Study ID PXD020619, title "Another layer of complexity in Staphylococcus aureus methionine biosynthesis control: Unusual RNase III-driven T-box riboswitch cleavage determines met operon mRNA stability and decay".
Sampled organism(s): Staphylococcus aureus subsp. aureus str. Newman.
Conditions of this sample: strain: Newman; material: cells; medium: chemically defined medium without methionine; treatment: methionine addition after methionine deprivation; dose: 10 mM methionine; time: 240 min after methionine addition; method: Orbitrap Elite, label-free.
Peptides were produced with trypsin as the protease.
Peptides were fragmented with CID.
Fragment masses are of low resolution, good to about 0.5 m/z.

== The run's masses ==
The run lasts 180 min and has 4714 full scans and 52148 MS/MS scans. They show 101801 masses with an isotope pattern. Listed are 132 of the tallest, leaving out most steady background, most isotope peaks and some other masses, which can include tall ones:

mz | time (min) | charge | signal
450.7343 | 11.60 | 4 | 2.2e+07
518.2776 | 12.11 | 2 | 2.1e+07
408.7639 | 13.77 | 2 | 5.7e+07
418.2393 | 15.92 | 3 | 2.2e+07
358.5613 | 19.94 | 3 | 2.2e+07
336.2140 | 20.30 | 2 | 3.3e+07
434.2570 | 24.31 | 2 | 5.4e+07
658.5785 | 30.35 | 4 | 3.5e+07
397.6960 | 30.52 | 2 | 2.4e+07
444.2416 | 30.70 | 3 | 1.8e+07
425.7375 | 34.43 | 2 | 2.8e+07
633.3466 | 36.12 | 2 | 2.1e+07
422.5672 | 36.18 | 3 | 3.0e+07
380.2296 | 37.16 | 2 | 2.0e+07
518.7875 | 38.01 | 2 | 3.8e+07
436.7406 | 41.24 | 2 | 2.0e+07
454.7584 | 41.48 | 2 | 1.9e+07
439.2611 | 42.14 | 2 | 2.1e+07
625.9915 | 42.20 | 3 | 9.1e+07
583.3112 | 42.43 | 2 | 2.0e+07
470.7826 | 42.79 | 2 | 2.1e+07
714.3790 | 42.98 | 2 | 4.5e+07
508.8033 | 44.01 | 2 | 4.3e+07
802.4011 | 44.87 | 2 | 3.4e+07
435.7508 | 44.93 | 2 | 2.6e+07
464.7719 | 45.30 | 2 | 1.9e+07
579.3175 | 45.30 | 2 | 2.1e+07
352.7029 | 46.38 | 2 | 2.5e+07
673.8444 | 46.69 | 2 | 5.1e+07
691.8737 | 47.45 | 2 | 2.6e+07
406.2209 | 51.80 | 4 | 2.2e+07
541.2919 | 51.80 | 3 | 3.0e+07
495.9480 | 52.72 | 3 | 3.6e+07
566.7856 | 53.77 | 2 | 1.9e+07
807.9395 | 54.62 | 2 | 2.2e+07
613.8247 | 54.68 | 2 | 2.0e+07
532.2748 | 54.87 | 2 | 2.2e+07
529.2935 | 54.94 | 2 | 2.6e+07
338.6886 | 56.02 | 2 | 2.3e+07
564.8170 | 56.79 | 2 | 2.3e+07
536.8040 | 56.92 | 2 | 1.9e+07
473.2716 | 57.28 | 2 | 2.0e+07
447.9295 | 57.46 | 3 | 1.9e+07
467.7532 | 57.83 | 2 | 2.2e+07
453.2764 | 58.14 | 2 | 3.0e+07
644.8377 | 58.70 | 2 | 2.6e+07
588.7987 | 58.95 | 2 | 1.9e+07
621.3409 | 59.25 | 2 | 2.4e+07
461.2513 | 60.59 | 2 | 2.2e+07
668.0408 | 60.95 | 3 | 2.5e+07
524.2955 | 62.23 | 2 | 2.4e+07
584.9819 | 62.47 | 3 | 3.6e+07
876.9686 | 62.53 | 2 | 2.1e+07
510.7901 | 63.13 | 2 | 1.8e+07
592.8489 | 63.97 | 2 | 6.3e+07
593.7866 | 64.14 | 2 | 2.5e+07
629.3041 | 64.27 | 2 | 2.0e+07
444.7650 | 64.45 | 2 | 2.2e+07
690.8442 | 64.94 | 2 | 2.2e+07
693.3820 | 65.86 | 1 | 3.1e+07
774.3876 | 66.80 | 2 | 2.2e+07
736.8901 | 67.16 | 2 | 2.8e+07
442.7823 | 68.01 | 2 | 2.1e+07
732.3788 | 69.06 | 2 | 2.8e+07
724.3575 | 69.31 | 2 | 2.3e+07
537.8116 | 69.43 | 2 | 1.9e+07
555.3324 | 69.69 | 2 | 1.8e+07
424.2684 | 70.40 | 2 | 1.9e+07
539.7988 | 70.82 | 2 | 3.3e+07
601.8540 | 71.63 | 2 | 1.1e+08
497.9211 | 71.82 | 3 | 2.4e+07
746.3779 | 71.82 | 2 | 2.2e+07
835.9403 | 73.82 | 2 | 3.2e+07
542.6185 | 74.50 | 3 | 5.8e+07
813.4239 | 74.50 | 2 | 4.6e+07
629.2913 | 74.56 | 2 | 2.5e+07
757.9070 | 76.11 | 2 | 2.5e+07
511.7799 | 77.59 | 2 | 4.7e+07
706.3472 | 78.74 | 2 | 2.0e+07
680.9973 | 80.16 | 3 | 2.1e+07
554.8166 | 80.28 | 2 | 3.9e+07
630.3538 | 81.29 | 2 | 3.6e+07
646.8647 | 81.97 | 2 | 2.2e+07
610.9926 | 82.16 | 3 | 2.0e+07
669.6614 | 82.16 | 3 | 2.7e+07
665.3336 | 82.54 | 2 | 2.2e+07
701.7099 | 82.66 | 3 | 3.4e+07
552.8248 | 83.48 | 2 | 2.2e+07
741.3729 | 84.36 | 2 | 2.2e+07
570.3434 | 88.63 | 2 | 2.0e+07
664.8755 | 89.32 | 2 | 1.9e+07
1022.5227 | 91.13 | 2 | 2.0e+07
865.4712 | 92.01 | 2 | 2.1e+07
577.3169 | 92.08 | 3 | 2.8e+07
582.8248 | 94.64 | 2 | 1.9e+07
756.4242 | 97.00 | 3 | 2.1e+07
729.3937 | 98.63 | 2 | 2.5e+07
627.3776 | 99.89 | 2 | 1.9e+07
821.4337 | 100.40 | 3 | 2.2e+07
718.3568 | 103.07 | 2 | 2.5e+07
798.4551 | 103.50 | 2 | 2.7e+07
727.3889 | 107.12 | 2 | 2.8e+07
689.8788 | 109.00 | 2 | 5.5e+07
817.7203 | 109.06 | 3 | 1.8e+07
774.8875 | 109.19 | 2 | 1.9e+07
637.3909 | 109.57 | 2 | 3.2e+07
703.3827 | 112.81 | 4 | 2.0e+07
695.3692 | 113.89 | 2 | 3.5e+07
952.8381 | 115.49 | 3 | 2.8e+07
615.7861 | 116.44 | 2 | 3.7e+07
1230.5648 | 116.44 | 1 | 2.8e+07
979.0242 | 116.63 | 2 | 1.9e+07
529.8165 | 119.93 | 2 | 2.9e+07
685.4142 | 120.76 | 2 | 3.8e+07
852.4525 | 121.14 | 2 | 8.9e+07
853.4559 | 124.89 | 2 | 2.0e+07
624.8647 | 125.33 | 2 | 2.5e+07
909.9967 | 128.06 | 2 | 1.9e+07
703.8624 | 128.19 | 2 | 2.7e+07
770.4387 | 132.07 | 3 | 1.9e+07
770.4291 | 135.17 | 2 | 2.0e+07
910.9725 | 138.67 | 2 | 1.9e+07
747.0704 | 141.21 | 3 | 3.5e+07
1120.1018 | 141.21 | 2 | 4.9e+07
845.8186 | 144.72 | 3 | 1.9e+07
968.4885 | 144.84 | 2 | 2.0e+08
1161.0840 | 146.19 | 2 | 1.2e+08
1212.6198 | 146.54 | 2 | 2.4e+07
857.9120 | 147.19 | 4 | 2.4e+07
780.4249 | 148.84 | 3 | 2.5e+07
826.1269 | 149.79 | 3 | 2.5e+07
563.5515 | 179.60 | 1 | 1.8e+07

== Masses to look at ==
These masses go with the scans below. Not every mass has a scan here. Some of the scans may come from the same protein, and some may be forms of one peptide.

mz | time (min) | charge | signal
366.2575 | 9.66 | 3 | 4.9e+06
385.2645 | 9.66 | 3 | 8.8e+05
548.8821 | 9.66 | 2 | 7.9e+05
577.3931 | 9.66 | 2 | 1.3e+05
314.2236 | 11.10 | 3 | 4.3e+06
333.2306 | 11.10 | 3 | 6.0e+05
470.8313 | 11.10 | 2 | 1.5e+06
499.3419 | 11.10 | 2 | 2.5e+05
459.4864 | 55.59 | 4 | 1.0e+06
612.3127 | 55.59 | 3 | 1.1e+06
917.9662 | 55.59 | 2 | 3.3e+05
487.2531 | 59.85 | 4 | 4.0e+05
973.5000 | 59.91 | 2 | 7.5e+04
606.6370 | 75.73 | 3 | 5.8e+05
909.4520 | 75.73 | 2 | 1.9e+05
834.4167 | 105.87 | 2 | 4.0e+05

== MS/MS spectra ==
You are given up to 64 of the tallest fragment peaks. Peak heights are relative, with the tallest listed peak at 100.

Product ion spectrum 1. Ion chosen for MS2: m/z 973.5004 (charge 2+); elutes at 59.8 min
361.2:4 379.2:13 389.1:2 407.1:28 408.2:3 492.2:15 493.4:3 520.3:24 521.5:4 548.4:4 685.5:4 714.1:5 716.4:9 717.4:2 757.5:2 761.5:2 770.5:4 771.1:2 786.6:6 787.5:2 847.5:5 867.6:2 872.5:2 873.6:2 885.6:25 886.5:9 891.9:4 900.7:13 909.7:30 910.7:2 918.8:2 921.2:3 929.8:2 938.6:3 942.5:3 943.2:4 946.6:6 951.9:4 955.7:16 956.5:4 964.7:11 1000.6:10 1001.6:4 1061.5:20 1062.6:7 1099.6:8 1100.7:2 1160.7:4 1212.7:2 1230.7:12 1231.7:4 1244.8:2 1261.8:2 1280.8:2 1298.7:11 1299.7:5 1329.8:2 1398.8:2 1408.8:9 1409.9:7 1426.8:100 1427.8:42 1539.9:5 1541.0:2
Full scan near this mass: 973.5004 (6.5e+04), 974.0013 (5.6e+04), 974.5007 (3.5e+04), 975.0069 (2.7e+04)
Peptide: [Gln->pyro-Glu]-QGTHLPVMVDVTHSTGRK
Probability: 99%
Fragment annotation: {"y5": 548.4, "y6": 685.5, "y7": 786.6, "y8": 885.6, "y9": 1000.6, "y10": 1099.6, "y11": 1230.7, "y12": 1329.8, "y13": 1426.8, "y13^2+": 714.1, "y14": 1539.9, "y14^2+": 770.5, "b4": 407.1, "b5": 520.3, "b7": 716.4, "b8": 847.5, "b9": 946.6, "b10": 1061.5, "b11": 1160.7, "b13": 1398.8, "b17^2+": 900.7, "y8-18": 867.6, "y11-18": 1212.7, "y13-18": 1408.8, "b4-18": 389.1, "a4": 379.2, "a5": 492.2, "prec-18^2+": 964.7, "b4 13C": 408.2, "b7 13C": 717.4, "y7 13C": 787.5, "y8 13C": 886.5, "y9 13C": 1001.6, "b10 13C": 1062.6, "y10 13C": 1100.7, "y11 13C": 1231.7, "y13 13C": 1427.8, "y14 13C": 1541.0}

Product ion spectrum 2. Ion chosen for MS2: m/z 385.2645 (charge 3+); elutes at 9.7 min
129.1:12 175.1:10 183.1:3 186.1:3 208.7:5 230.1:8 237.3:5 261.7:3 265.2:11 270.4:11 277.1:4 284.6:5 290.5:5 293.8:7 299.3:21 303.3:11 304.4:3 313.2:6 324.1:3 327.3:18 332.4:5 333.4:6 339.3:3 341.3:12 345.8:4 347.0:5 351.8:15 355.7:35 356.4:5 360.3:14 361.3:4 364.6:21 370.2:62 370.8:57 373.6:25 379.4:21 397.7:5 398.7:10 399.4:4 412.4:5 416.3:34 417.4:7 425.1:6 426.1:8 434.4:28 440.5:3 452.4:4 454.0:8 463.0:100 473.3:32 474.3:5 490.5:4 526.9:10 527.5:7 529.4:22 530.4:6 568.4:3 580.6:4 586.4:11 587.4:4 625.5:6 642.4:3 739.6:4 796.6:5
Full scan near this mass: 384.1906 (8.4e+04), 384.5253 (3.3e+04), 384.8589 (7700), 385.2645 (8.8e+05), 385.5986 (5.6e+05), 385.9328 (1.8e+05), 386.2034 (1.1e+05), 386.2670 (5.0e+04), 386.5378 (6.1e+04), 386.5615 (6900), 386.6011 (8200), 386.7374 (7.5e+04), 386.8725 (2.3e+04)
Peptide: TKK[Carbamidomethyl]PILLKR
Probability: 55%
Competing matches: TK[Carbamidomethyl]KPILLKR, probability 5%; TKKPILLK[Carbamidomethyl]R, probability 5%
The doubt is over which residue is modified.
Fragment annotation, taking the likeliest candidate: {"y1": 175.1, "y2": 303.3, "y3": 416.3, "y4": 529.4, "y4^2+": 265.2, "y5": 642.4, "y6": 739.6, "y7^2+": 463.0, "y8^2+": 526.9, "y8^3+": 351.8, "b2": 230.1, "b5": 625.5, "b7^2+": 426.1, "b8^2+": 490.5, "b8^3+": 327.3, "y6^2+ or b6^2+": 370.2, "prec-18^3+": 379.4, "y3 13C": 417.4, "y4 13C": 530.4}

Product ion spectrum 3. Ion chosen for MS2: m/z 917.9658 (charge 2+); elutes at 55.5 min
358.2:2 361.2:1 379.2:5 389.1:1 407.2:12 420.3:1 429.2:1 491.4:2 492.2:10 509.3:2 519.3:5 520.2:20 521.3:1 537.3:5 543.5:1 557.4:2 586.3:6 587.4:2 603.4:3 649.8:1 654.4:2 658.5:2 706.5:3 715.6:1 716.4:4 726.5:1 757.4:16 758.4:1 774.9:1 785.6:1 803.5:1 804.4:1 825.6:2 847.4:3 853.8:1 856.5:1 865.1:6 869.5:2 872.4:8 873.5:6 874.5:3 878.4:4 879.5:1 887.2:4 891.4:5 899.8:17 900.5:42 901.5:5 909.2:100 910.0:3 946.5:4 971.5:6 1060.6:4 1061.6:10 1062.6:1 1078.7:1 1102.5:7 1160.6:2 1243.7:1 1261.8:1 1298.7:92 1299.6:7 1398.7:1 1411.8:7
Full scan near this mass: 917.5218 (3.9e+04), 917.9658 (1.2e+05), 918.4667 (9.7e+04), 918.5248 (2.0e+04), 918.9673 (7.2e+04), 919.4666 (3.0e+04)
Peptide: QGTHLPVMVDVTHSTGR
Probability: 99%
Fragment annotation: {"y5": 557.4, "y6": 658.5, "y7": 757.4, "y8": 872.4, "y9": 971.5, "y10": 1102.5, "y12": 1298.7, "y13": 1411.8, "y13^2+": 706.5, "y15^2+": 825.6, "b5": 537.3, "b4-17": 407.2, "b5-18": 519.3, "b5-17": 520.2, "b7-17": 716.4, "b8-17": 847.4, "b9-17": 946.5, "b10-18": 1060.6, "b10-17": 1061.6, "prec-18^2+": 909.2, "b5-17 13C": 521.3, "y7 13C": 758.4, "b10-17 13C": 1062.6, "y12 13C": 1299.6}

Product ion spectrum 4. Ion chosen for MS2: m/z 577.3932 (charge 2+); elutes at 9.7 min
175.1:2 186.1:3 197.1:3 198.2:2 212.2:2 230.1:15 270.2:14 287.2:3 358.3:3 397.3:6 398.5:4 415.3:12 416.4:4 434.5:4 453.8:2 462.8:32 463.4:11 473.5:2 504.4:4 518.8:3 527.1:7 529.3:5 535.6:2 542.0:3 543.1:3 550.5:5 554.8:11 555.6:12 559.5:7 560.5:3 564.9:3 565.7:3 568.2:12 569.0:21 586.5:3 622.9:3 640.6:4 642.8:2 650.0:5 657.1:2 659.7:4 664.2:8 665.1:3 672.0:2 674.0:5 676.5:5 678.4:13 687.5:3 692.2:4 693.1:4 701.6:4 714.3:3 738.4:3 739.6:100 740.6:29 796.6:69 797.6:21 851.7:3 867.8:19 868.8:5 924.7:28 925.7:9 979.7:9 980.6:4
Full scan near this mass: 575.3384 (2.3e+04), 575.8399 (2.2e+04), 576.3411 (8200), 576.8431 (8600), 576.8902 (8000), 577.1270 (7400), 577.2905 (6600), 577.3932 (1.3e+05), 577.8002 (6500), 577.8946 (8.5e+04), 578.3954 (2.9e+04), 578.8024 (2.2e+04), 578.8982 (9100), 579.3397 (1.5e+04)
Peptide: TKK[Carbamidomethyl]PILLKR
Probability: 70%
Fragment annotation: {"y1": 175.1, "y4": 529.3, "y6": 739.6, "y7": 924.7, "y7^2+": 462.8, "b2": 230.1, "b3": 415.3, "b6": 738.4, "b8": 979.7, "b2-18": 212.2, "b3-18": 397.3, "prec-18^2+": 568.2, "y6 13C": 740.6, "y7 13C": 925.7, "b8 13C": 980.6}

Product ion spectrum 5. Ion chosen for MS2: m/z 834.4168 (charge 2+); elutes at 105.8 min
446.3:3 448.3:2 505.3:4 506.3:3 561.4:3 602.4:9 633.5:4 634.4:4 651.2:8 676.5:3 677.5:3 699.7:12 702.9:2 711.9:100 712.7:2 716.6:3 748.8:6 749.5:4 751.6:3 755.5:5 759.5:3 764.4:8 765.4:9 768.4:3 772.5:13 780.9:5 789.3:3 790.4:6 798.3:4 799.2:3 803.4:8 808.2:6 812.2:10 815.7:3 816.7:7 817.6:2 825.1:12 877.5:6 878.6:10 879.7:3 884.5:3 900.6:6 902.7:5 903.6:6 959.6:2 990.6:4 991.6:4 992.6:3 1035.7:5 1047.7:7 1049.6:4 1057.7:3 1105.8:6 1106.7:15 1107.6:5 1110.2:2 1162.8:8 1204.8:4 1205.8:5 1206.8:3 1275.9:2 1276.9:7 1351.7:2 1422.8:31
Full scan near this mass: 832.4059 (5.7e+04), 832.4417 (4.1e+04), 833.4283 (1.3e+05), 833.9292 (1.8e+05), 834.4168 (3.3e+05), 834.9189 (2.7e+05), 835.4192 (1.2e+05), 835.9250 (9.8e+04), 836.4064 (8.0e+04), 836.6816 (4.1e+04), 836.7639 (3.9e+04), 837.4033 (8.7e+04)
Peptide: [Carbamidomethyl]-TSPYDFQGLGVEGLK
Probability: 70%
Fragment annotation: {"y4": 446.3, "y6": 602.4, "y8": 772.5, "y9": 900.6, "y10": 1047.7, "y11": 1162.8, "y13": 1422.8, "y13^2+": 711.9, "b4": 506.3, "b6": 768.4, "b12": 1351.7, "b7-18": 878.6, "b9-17": 1049.6, "b10-17": 1106.7, "prec-18^2+": 825.1, "b7-18 13C": 879.7, "b10-17 13C": 1107.6}

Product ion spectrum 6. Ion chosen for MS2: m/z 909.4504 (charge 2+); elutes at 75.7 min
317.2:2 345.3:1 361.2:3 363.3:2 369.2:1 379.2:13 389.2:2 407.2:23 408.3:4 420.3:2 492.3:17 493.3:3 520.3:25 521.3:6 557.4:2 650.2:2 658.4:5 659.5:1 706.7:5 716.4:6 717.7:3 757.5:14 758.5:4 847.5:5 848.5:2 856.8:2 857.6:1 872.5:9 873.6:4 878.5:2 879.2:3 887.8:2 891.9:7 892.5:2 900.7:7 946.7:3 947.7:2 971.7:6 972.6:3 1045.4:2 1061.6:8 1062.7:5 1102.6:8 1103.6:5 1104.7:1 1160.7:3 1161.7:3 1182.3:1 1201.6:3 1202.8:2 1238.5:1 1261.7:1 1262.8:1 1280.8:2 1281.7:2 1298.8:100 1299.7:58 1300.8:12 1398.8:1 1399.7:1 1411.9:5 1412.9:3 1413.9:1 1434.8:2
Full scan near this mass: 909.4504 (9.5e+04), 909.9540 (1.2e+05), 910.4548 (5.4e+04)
Compared with scan 3, this peptide measures about 17.03 Da lighter. Shared peaks include that scan's y6, y7, y8, y9, y10, y12, y13 and y13^2+. Moved by the same mass: scan 3's b5 to 520.3.
Peptide: [Gln->pyro-Glu]-QGTHLPVMVDVTHSTGR
Probability: 99%
Fragment annotation: {"y4": 420.3, "y5": 557.4, "y6": 658.4, "y7": 757.5, "y8": 872.5, "y9": 971.7, "y10": 1102.6, "y11": 1201.6, "y12": 1298.8, "y13": 1411.9, "y13^2+": 706.7, "b4": 407.2, "b5": 520.3, "b7": 716.4, "b8": 847.5, "b9": 946.7, "b10": 1061.6, "b11": 1160.7, "b12": 1261.7, "y12-18": 1280.8, "b4-18": 389.2, "a4": 379.2, "a5": 492.3, "prec-18^2+": 900.7, "b4 13C": 408.3, "b5 13C": 521.3, "y6 13C": 659.5, "y7 13C": 758.5, "b8 13C": 848.5, "y8 13C": 873.6, "b9 13C": 947.7, "y9 13C": 972.6, "b10 13C": 1062.7, "y10 13C": 1103.6, "b11 13C": 1161.7, "y11 13C": 1202.8, "b12 13C": 1262.8, "y12 13C": 1299.7, "y13 13C": 1412.9}

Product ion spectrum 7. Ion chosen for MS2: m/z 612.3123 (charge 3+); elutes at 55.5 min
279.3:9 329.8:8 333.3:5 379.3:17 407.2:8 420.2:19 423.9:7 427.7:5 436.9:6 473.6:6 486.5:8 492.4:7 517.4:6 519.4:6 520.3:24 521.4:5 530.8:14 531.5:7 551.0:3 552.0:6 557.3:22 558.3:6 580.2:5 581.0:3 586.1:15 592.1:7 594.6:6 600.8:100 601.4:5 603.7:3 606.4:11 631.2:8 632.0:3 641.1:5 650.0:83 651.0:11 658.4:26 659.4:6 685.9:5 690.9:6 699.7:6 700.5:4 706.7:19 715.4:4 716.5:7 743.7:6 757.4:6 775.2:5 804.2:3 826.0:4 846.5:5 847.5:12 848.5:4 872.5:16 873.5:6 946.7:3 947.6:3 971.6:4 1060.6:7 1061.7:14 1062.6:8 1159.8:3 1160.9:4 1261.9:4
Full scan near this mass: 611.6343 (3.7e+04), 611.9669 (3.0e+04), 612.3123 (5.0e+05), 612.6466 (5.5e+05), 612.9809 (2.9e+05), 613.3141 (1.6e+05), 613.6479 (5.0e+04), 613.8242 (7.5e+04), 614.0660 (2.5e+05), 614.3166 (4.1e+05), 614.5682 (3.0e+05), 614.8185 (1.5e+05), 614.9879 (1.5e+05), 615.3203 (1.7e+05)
Same neutral mass as scan 3, at another charge and at about the same time. The peaks in common include scan 3's y5, y6, y7, y8, y9 and y13^2+.
Peptide: QGTHLPVMVDVTHSTGR
Probability: 99%
Fragment annotation: {"y3": 333.3, "y4": 420.2, "y5": 557.3, "y5^2+": 279.3, "y6": 658.4, "y6^2+": 329.8, "y7": 757.4, "y7^2+": 379.3, "y8": 872.5, "y8^2+": 436.9, "y9": 971.6, "y9^2+": 486.5, "y10^2+": 552.0, "y11^2+": 601.4, "y12^2+": 650.0, "y13^2+": 706.7, "b4-17": 407.2, "b5-18": 519.4, "b5-17": 520.3, "b7-18": 715.4, "b8-17": 847.5, "b10-18^2+": 530.8, "b5-17 13C": 521.4, "y5 13C": 558.3, "y6 13C": 659.4, "b8-17 13C": 848.5, "y8 13C": 873.5}

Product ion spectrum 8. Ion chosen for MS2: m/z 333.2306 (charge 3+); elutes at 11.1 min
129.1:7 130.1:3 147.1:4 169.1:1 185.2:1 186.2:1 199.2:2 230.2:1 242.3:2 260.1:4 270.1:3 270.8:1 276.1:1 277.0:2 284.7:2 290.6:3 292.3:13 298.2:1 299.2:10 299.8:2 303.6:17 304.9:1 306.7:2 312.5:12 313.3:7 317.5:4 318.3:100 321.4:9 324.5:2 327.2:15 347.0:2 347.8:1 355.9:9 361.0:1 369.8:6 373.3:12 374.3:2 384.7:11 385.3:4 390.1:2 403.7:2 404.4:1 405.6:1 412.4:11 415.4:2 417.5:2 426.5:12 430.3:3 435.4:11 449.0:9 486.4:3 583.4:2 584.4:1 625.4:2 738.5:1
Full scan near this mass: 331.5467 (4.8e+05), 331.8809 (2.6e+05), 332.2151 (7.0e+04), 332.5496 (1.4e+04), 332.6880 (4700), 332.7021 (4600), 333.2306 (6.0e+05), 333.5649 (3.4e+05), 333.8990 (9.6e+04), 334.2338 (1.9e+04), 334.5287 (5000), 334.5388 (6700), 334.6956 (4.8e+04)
Peptide: TKK[Carbamidomethyl]PILLK
Probability: 60%
Competing matches: [Carbamidomethyl]-TKKPILLK, probability 10%; TK[Carbamidomethyl]KPILLK, probability 5%
The doubt is over which residue is modified.
Fragment annotation, taking the likeliest candidate: {"y1": 147.1, "y2": 260.1, "y3": 373.3, "y4": 486.4, "y5": 583.4, "y5^2+": 292.3, "y6^2+": 384.7, "y7^2+": 449.0, "y7^3+": 299.8, "b6^2+": 369.8, "b7^2+": 426.5, "y1-18": 129.1, "prec-18^3+": 327.2, "y3 13C": 374.3, "y5 13C": 584.4}

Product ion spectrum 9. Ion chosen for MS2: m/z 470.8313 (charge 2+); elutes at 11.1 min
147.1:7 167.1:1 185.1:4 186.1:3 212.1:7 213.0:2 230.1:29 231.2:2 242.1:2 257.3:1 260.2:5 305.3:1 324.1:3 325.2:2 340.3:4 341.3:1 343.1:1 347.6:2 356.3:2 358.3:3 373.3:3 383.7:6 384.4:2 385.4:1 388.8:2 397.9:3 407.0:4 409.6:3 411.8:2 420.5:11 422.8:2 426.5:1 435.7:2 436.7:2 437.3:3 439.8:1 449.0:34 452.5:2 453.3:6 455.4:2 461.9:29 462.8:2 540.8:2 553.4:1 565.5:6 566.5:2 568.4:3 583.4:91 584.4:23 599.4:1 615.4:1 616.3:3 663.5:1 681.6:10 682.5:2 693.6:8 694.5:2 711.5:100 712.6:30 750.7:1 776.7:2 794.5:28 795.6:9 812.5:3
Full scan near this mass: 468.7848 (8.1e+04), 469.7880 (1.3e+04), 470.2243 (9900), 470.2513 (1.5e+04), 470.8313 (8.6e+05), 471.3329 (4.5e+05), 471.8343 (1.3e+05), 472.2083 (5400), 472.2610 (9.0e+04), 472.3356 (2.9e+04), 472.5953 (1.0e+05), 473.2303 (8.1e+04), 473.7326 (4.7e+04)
Peptide: TKKPILLK
Probability: 99%
Fragment annotation: {"y1": 147.1, "y2": 260.2, "y3": 373.3, "y5": 583.4, "y6": 711.5, "y7^2+": 420.5, "b2": 230.1, "b3": 358.3, "b4": 455.4, "b5": 568.4, "b6": 681.6, "b7": 794.5, "y2-18": 242.1, "y5-18": 565.5, "y6-18": 693.6, "b2-18": 212.1, "b3-18": 340.3, "b4-18": 437.3, "prec-18^2+": 461.9, "y5 13C": 584.4, "b6 13C": 682.5, "y6 13C": 712.6, "b7 13C": 795.6}

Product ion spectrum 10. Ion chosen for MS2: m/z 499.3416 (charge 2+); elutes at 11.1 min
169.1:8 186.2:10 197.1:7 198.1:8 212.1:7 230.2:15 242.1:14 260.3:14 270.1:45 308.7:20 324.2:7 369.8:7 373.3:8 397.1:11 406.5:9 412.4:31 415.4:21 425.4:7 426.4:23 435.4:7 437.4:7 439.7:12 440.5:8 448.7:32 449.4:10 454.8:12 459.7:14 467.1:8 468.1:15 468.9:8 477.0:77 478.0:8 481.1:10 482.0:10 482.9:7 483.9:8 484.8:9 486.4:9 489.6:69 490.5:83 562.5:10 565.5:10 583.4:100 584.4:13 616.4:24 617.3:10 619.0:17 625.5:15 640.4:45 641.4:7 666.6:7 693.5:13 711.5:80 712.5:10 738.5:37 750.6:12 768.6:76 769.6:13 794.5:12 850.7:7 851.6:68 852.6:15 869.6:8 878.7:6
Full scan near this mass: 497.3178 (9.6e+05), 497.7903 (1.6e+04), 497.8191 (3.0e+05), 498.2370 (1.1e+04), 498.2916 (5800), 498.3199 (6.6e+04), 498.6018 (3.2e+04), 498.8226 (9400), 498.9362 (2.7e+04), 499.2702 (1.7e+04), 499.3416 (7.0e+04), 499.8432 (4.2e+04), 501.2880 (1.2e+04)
Peptide: no reliable match

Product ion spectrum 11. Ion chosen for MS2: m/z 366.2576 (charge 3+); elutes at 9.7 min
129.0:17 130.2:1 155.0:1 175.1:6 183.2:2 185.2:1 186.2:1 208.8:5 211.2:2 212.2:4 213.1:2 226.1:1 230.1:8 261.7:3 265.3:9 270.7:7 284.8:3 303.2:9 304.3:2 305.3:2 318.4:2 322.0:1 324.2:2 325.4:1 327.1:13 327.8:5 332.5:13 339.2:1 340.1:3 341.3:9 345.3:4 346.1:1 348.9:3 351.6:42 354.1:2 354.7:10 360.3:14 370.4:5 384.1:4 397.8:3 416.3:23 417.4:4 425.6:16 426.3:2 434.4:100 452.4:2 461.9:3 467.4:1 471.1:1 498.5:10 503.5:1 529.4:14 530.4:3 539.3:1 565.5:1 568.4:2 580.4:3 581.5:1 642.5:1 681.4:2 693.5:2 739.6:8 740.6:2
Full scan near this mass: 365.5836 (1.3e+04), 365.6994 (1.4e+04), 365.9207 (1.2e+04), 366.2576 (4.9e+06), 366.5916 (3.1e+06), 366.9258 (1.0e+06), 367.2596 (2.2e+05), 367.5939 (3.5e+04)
Compared with scan 9, this peptide measures about 156.10 Da heavier. Shared peaks include that scan's b2 and b5. Shifted by that mass, divided by the ion's charge: that scan's y1 to 303.2 (y2 here), y2 to 416.3 (y3 here), y3 to 529.4 (y4 here), y5 to 739.6 (y6 here), y7^2+ to 498.5 (y8^2+ here).
Peptide: TKKPILLKR
Probability: 99%
Fragment annotation: {"y1": 175.1, "y2": 303.2, "y3": 416.3, "y3^2+": 208.8, "y4": 529.4, "y4^2+": 265.3, "y6": 739.6, "y6^2+": 370.4, "y7^2+": 434.4, "y8^2+": 498.5, "b2": 230.1, "b5": 568.4, "b5^2+": 284.8, "b6^2+": 341.3, "b7^2+": 397.8, "b8^2+": 461.9, "b2-18": 212.2, "prec-18^3+": 360.3, "y3 13C": 417.4, "y4 13C": 530.4, "y6 13C": 740.6}

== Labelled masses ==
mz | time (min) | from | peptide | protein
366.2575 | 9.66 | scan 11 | TKKPILLKR | DAHP synthetase-chorismate mutase (A0A0H3K927)
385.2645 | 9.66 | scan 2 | TKK[Carbamidomethyl]PILLKR (uncertain) | DAHP synthetase-chorismate mutase (A0A0H3K927), if the peptide is right
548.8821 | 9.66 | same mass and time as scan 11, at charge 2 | TKKPILLKR | DAHP synthetase-chorismate mutase (A0A0H3K927)
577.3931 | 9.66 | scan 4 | TKK[Carbamidomethyl]PILLKR (uncertain) | DAHP synthetase-chorismate mutase (A0A0H3K927), if the peptide is right
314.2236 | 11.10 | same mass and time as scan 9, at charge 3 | TKKPILLK | DAHP synthetase-chorismate mutase (A0A0H3K927)
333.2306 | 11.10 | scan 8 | TKK[Carbamidomethyl]PILLK (uncertain) | DAHP synthetase-chorismate mutase (A0A0H3K927), if the peptide is right
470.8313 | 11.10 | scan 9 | TKKPILLK | DAHP synthetase-chorismate mutase (A0A0H3K927)
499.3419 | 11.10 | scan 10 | not assigned | -
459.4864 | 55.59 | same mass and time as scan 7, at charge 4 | QGTHLPVMVDVTHSTGR | DAHP synthetase-chorismate mutase (A0A0H3K927)
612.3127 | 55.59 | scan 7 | QGTHLPVMVDVTHSTGR | DAHP synthetase-chorismate mutase (A0A0H3K927)
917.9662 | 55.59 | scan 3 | QGTHLPVMVDVTHSTGR | DAHP synthetase-chorismate mutase (A0A0H3K927)
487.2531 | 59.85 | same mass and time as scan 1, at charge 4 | [Gln->pyro-Glu]-QGTHLPVMVDVTHSTGRK | DAHP synthetase-chorismate mutase (A0A0H3K927)
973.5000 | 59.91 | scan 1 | [Gln->pyro-Glu]-QGTHLPVMVDVTHSTGRK | DAHP synthetase-chorismate mutase (A0A0H3K927)
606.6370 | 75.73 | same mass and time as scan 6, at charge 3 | [Gln->pyro-Glu]-QGTHLPVMVDVTHSTGR | DAHP synthetase-chorismate mutase (A0A0H3K927)
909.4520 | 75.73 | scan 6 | [Gln->pyro-Glu]-QGTHLPVMVDVTHSTGR | DAHP synthetase-chorismate mutase (A0A0H3K927)
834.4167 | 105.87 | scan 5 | [Carbamidomethyl]-TSPYDFQGLGVEGLK (uncertain) | DAHP synthetase-chorismate mutase (A0A0H3K927), if the peptide is right

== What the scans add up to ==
- Scans 1, 3, 6, 7, 9 and 11: 4 peptides of DAHP synthetase-chorismate mutase (NWMN_1630, A0A0H3K927). These scans cover residues 224-232 and 284-301 of its 363 residues. Scans 2, 4, 5 and 8 may belong here too.